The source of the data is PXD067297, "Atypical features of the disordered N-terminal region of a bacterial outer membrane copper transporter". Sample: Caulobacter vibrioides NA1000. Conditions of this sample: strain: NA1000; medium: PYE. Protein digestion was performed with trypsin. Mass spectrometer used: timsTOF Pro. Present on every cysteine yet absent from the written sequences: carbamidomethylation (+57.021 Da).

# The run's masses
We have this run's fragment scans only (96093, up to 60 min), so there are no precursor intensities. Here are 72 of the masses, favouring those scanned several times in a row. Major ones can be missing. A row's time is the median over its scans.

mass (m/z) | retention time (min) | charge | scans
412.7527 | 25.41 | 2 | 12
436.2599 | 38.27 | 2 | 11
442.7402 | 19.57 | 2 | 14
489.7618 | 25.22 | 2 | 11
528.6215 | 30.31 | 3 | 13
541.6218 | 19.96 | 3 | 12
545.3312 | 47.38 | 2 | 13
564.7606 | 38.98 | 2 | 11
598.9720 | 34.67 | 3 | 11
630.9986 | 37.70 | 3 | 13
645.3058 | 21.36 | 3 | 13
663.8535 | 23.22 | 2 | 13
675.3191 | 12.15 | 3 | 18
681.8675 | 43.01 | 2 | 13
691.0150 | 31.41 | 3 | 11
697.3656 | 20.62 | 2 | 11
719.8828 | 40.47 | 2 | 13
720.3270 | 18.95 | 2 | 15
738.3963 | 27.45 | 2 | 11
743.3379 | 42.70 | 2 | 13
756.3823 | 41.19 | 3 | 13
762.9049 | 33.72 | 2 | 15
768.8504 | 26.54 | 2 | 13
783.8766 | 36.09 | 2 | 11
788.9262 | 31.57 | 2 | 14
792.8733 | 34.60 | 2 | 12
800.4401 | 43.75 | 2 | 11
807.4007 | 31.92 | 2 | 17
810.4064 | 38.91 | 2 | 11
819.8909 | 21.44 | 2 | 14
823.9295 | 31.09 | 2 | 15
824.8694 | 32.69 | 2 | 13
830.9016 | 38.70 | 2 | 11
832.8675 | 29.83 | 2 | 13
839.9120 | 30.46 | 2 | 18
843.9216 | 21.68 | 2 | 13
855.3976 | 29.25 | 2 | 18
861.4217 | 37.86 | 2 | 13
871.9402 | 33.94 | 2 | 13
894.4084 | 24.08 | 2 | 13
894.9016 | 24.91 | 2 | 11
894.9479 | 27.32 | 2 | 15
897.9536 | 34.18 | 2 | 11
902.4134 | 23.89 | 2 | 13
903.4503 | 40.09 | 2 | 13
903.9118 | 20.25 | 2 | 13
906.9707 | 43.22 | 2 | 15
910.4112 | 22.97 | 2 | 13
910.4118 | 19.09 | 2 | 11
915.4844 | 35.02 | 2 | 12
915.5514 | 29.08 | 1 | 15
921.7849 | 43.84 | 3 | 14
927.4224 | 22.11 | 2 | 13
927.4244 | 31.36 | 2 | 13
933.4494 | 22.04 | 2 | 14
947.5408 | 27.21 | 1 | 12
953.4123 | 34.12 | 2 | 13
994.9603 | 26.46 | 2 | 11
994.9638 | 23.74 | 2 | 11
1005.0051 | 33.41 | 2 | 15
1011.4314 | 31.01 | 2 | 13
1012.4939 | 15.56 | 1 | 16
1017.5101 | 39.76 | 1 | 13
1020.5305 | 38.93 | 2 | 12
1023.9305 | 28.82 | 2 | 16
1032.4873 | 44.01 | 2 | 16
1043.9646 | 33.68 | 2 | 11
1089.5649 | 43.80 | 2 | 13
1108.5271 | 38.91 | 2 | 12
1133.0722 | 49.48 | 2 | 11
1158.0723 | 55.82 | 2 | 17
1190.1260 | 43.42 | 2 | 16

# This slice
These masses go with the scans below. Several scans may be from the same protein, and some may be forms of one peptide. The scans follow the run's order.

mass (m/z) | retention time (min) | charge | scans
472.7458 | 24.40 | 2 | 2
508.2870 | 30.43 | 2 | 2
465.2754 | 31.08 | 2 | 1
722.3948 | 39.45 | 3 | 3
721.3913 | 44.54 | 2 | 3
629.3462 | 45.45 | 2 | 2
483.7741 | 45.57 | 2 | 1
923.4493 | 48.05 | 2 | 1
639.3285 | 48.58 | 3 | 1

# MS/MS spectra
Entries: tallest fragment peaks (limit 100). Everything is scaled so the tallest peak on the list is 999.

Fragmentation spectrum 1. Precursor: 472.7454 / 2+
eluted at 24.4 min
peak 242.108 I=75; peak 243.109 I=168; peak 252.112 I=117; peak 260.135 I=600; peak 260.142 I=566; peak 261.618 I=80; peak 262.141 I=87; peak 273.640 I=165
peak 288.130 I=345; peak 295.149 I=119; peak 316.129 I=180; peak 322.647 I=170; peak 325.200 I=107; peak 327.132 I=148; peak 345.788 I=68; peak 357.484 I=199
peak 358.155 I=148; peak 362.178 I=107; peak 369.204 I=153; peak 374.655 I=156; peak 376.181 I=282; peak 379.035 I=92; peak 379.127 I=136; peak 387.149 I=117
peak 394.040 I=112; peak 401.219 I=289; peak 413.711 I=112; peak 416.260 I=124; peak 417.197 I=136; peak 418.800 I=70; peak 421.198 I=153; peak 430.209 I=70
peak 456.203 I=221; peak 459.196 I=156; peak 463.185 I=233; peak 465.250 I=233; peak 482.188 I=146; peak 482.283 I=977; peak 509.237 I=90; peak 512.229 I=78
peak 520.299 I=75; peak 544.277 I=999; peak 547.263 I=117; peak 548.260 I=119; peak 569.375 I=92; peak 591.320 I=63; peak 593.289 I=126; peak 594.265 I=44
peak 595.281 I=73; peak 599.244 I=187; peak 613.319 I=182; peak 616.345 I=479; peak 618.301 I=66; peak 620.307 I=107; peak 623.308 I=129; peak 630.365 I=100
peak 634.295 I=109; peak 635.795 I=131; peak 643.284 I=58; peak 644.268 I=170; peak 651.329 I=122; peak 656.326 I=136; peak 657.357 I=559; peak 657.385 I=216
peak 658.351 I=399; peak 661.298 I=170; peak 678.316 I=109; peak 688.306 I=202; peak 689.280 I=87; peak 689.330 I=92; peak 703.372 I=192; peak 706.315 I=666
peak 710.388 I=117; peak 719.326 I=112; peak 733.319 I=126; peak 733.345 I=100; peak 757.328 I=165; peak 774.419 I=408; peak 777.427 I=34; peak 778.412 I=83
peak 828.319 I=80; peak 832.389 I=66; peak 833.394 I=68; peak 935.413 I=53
Best candidate: TWLAPNDK, probability 85%
Protein: Cell division protein ZapE (zapE, A0A0H3CC45)
Fragment matches:
ion	m/z
y2	262.141
y3	376.181
y5	544.277
y6	657.357
b2	288.130
b3	401.219
y4-NH3	456.203
y7-NH3++	413.711
a2	260.142
internal-PND	327.132

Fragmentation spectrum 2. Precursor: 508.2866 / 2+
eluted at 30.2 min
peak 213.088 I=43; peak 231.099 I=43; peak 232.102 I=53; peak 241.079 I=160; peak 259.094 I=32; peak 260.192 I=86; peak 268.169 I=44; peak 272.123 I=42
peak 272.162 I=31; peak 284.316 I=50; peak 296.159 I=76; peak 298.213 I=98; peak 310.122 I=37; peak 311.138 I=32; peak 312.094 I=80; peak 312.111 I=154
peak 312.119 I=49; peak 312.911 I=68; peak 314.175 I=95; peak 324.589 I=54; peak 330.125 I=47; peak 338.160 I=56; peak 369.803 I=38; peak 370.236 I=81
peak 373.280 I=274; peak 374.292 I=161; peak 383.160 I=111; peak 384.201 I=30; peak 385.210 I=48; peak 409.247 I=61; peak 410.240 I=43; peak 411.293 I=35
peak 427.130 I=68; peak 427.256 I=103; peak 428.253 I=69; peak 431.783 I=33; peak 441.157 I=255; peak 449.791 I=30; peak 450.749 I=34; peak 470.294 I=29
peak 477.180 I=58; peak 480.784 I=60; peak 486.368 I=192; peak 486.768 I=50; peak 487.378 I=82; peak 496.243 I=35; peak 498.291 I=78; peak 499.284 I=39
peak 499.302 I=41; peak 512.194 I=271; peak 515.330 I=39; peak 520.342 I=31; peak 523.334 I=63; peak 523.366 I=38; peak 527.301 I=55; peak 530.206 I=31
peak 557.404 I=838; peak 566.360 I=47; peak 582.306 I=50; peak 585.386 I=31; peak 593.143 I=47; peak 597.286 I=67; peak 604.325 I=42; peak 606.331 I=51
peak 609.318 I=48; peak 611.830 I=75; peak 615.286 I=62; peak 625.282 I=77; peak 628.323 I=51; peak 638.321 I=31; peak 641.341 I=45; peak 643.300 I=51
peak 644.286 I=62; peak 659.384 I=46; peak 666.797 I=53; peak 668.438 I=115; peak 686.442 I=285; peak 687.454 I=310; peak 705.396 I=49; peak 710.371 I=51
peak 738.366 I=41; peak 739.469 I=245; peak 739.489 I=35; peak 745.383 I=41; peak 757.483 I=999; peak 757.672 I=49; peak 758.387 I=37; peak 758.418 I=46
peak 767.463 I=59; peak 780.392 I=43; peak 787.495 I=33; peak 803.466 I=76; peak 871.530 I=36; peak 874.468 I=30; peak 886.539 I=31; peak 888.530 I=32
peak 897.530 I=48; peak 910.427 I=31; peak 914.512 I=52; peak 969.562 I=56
Best candidate: EEAEAILIK, probability 99%
Protein: Tetratricopeptide repeat family protein (CCNA_00141, A0A0H3C4K3)
Fragment matches:
ion	m/z
y2	260.192
y3	373.280
y4	486.368
y5	557.404
y6	686.442
y7	757.483
y8	886.539
b2	259.094
b3	330.125
b5	530.206
b6	643.300
y6-H2O	668.438
y7-H2O	739.469
y7-H2O++	370.236
b2-H2O	241.079
b3-H2O	312.119
b4-H2O	441.157
b5-H2O	512.194
b6-H2O	625.282
b7-H2O	738.366
a2	231.099
p-H2O++	499.284
internal-AEA	272.123
internal-AIL	298.213
internal-AEAI	385.210
internal-EAIL	427.256

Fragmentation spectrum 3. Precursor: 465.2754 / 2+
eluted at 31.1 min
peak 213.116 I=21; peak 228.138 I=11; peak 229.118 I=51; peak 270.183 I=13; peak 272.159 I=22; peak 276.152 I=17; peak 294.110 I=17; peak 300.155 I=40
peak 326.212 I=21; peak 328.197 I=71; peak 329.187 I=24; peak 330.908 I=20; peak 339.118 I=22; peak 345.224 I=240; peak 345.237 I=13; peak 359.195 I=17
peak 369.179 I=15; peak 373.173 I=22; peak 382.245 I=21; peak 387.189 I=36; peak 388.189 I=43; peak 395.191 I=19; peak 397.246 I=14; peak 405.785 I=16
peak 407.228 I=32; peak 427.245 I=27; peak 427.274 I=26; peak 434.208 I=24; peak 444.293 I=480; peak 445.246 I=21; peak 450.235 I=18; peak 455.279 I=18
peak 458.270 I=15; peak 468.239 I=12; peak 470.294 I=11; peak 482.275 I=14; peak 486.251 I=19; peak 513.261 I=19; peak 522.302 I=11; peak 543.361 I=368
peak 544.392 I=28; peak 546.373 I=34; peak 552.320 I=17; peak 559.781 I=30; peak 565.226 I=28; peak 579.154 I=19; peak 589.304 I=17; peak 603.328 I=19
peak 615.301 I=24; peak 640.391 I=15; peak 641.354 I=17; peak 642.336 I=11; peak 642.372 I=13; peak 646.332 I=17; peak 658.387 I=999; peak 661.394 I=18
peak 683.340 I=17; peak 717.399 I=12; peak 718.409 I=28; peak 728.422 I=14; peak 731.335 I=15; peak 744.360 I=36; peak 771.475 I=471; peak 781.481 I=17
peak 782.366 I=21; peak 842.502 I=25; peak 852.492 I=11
Best candidate: SALDVVAVR, probability 99%
Protein: Cell division protein ZapE (zapE, A0A0H3CC45)
Fragment matches:
ion	m/z
y3	345.224
y4	444.293
y5	543.361
y6	658.387
y7	771.475
y8	842.502
b3	272.159
b4	387.189
b5	486.251
y3-NH3	328.197
y4-NH3	427.274
y6-NH3	641.354
b4-H2O	369.179
b5-H2O	468.239
a4	359.195
internal-LD	229.118
internal-VVA	270.183
internal-ALD	300.155

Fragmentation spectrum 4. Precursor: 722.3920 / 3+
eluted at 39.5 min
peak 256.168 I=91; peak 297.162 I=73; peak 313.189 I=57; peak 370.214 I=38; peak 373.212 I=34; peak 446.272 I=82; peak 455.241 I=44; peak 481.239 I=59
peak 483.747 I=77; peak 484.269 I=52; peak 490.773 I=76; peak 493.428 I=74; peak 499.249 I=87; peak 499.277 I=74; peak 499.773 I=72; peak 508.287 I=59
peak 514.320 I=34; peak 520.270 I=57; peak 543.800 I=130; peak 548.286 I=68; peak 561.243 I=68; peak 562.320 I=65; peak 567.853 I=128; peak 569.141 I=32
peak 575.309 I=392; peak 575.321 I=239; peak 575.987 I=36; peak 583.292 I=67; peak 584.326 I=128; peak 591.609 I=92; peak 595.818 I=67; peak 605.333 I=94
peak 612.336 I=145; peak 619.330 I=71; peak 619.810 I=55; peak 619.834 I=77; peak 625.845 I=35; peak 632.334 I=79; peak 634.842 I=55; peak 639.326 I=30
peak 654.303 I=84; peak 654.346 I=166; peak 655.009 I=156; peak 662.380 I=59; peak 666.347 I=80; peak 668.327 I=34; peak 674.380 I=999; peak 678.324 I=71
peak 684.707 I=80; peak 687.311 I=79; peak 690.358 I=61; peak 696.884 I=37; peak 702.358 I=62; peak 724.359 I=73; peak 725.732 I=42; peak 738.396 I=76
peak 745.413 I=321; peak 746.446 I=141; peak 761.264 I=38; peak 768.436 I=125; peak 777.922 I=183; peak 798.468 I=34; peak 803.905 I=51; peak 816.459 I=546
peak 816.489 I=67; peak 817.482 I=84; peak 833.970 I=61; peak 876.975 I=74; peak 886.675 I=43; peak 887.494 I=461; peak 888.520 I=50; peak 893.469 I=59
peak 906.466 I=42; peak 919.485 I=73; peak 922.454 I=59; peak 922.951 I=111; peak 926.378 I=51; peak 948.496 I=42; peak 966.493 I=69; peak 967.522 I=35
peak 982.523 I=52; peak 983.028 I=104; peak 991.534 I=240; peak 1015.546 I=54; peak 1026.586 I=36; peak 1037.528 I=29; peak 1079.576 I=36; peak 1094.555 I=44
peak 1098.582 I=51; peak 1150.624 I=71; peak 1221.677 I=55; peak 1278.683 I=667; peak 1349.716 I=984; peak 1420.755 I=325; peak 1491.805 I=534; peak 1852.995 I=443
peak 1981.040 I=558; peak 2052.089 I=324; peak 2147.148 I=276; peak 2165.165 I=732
Best candidate: LAQGEIRPDVAQAAAVEALSR, probability 99%
Protein: Cell division protein ZapE (zapE, A0A0H3CC45)
Fragment matches:
ion	m/z
y4	446.272
y5	575.309
y6	674.380
y7	745.413
y7++	373.212
y8	816.459
y9	887.494
y10	1015.546
y10++	508.287
y11++	543.800
y16++	833.970
y18	1852.995
y19	1981.040
y20	2052.089
b3	313.189
b4	370.214
b5	499.249
b6	612.336
b7	768.436
b10	1079.576
b11	1150.624
b12	1278.683
b13	1349.716
b14	1420.755
b15	1491.805
y10-H2O++	499.277
y10-NH3++	499.773
y12-H2O++	584.326
y14-H2O++	690.358
y19-NH3++	982.523
b5-H2O	481.239
b13-H2O++	666.347
b14-NH3++	702.358
p	2165.165
y19-NH3++ isotope	983.028

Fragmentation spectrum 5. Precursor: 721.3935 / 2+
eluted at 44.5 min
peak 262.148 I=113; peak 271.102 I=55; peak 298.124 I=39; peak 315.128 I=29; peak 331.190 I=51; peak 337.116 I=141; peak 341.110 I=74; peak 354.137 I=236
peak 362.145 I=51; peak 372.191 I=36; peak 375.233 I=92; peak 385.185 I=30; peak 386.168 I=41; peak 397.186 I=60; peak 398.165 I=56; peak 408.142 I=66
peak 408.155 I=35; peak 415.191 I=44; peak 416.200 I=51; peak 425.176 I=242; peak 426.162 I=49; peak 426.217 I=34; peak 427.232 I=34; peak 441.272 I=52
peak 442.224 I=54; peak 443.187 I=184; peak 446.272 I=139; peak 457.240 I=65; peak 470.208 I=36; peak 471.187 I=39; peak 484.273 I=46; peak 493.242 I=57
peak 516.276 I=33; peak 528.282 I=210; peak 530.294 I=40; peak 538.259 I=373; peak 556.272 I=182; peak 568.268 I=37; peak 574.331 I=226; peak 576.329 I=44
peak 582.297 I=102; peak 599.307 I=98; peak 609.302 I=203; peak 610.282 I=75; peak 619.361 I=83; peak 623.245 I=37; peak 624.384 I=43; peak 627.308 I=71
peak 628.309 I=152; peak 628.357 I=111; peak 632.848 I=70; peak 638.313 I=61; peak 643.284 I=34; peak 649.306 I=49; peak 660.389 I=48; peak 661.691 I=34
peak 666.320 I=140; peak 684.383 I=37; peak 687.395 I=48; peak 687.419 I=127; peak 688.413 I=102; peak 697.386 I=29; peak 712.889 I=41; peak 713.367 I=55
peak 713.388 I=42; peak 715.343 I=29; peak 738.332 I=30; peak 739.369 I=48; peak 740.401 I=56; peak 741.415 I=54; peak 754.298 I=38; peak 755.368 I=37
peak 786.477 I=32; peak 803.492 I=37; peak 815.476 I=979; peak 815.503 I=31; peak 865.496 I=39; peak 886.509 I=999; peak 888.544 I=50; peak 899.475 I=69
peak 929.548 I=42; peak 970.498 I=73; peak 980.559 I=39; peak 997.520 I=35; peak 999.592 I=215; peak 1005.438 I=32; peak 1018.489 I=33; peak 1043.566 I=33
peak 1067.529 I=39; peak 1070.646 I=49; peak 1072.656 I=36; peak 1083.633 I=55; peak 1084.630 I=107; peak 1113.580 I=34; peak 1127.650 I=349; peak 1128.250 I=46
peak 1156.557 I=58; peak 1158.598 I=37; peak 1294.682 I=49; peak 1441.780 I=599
Best candidate: EGQGALAGALQALSR, probability 99%
Protein: Tetratricopeptide repeat family protein (CCNA_00141, A0A0H3C4K3)
Fragment matches:
ion	m/z
y2	262.148
y3	375.233
y4	446.272
y5	574.331
y6	687.419
y8	815.476
y9	886.509
y10	999.592
y11	1070.646
y12	1127.650
y13++	628.357
b3	315.128
b5	443.187
b6	556.272
b7	627.308
b9	755.368
b12	1067.529
y7-NH3	741.415
y13-H2O++	619.361
b4-H2O	354.137
b5-H2O	425.176
b5-NH3	426.162
b6-H2O	538.259
b7-H2O	609.302
b7-NH3	610.282
b8-H2O	666.320
b9-NH3	738.332
a5	415.191
p-NH3++	712.889
p	1441.780
p-NH3++ isotope	713.388

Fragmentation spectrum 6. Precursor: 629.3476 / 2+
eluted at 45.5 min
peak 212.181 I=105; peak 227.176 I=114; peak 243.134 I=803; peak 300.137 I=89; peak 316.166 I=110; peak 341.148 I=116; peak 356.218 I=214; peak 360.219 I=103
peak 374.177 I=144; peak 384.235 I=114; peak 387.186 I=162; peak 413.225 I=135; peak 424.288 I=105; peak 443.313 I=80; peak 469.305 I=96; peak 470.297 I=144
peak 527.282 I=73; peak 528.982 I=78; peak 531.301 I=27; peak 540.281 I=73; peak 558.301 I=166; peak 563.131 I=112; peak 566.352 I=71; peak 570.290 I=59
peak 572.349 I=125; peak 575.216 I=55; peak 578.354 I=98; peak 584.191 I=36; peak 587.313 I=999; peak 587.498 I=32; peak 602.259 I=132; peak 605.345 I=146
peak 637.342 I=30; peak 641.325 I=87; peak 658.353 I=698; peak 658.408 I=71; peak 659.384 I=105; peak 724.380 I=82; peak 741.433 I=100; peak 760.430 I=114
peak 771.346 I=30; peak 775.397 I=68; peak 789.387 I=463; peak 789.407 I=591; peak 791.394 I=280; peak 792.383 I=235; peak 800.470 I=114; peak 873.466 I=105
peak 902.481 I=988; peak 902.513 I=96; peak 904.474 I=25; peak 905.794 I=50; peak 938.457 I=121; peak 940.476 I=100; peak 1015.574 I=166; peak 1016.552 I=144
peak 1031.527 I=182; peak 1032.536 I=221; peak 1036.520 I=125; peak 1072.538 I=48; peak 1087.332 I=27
Best candidate: LELLMAPISDR, probability 99%
Protein: Tetratricopeptide repeat family protein (CCNA_00141, A0A0H3C4K3)
Fragment matches:
ion	m/z
y5	587.313
y6	658.353
y7	789.387
y8	902.481
y9	1015.574
b2	243.134
b3	356.218
b4	469.305
y5-NH3	570.290
y6-NH3	641.325
internal-LL	227.176
internal-MAP	300.137
internal-LMAP	413.225

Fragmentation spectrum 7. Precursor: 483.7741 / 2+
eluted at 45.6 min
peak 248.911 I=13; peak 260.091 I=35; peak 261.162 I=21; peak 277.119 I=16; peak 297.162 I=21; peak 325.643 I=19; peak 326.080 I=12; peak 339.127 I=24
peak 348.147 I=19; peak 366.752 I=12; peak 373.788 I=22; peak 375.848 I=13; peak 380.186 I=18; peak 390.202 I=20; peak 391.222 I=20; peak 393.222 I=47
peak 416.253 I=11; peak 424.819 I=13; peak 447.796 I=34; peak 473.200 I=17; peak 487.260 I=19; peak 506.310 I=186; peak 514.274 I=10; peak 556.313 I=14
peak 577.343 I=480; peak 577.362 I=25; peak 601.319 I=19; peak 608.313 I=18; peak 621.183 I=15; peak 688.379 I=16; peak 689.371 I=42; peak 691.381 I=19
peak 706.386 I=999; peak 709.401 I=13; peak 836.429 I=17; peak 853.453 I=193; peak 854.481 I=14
Best candidate: LFEALFAR, probability 99%
Protein: Cell division protein ZapE (zapE, A0A0H3CC45)
Fragment matches:
ion	m/z
y3	393.222
y4	506.310
y5	577.343
y6	706.386
y7	853.453
b2	261.162
b3	390.202
y6-H2O	688.379
y7-NH3	836.429
b5-H2O	556.313
internal-FE	277.119

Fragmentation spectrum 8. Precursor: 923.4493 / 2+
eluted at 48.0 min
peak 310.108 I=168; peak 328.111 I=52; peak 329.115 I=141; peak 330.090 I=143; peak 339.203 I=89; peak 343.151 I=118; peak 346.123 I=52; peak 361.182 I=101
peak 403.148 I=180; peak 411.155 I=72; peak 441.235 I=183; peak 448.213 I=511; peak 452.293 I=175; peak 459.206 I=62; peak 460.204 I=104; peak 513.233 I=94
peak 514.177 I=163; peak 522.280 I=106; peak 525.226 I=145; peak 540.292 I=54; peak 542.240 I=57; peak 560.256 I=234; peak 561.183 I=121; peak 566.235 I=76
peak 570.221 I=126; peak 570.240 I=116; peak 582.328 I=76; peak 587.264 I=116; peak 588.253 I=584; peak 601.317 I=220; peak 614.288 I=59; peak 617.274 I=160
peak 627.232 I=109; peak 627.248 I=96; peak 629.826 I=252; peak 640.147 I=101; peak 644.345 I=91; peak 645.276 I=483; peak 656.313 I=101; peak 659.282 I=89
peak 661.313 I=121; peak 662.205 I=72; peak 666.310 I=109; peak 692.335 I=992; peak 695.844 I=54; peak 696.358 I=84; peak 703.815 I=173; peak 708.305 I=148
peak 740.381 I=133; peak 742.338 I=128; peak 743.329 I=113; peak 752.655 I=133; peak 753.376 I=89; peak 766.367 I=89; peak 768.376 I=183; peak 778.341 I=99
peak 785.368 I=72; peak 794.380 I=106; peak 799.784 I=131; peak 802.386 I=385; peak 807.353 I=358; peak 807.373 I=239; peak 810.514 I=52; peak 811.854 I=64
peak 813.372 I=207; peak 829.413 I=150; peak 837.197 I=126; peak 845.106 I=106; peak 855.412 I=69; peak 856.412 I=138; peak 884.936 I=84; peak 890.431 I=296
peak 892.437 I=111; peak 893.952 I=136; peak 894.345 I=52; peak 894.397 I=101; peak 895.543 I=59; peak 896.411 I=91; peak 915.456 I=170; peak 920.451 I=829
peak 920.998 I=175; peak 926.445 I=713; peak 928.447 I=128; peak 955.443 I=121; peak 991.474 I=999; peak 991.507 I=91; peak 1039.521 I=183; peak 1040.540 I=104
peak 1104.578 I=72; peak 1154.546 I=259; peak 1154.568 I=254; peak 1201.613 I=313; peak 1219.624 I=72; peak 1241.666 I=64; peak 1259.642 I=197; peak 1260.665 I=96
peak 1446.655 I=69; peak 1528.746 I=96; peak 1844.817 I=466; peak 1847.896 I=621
Best candidate: IETDEGPLALDPFSEGR, probability 99%
Protein: Tetratricopeptide repeat family protein (CCNA_00141, A0A0H3C4K3)
Fragment matches:
ion	m/z
y3	361.182
y4	448.213
y6	692.335
y7	807.373
y8	920.451
y9	991.474
y10	1104.578
y11	1201.613
y11++	601.317
y12++	629.826
y15++	802.386
b4	459.206
b5	588.253
b6	645.276
b7	742.338
b8	855.412
b9	926.445
b10	1039.521
b11	1154.568
b5-H2O	570.240
a5	560.256
internal-GPLA	339.203
internal-ETD	346.123
internal-TDEG	403.148

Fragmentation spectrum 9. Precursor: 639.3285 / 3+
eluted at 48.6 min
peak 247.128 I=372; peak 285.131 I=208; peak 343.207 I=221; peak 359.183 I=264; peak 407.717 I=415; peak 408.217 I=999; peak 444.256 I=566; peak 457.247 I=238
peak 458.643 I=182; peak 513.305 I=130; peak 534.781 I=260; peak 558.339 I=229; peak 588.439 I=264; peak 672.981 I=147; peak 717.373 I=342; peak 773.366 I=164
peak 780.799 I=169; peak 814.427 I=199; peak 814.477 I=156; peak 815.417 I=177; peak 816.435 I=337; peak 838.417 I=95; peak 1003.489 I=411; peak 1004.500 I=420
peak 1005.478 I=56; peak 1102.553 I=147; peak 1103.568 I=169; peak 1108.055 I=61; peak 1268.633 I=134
Best candidate: FHTLFLEDVPCLTPAR, probability 90%
Protein: Cell division protein ZapE (zapE, A0A0H3CC45)
Fragment matches:
ion	m/z
y3	343.207
y4	444.256
y6	717.373
y6++	359.183
y7	814.427
y7++	407.717
y8++	457.247
y14++	816.435
b2	285.131
b8	1003.489
b9	1102.553
b8 isotope	1004.500

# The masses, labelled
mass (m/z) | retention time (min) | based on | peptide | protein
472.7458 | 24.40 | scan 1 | TWLAPNDK | zapE
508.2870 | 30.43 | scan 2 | EEAEAILIK | Tetratricopeptide repeat family protein (A0A0H3C4K3)
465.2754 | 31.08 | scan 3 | SALDVVAVR | zapE
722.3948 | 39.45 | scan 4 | LAQGEIRPDVAQAAAVEALSR | zapE
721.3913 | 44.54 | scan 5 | EGQGALAGALQALSR | Tetratricopeptide repeat family protein (A0A0H3C4K3)
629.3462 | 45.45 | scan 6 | LELLMAPISDR | Tetratricopeptide repeat family protein (A0A0H3C4K3)
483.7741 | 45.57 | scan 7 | LFEALFAR | zapE
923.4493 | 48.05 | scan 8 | IETDEGPLALDPFSEGR | Tetratricopeptide repeat family protein (A0A0H3C4K3)
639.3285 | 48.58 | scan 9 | FHTLFLEDVPCLTPAR | zapE

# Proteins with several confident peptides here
- Scans 1, 3, 4, 7 and 9: 5 peptides of Cell division protein ZapE (zapE, A0A0H3CC45). These scans cover residues 13-33, 158-165, 199-207, 222-229 and 294-309 of its 372 residues.
- Scans 2, 5, 6 and 8: 4 peptides of Tetratricopeptide repeat family protein (CCNA_00141, A0A0H3C4K3). These scans cover residues 4-12, 134-150, 174-184 and 233-247 of its 271 residues.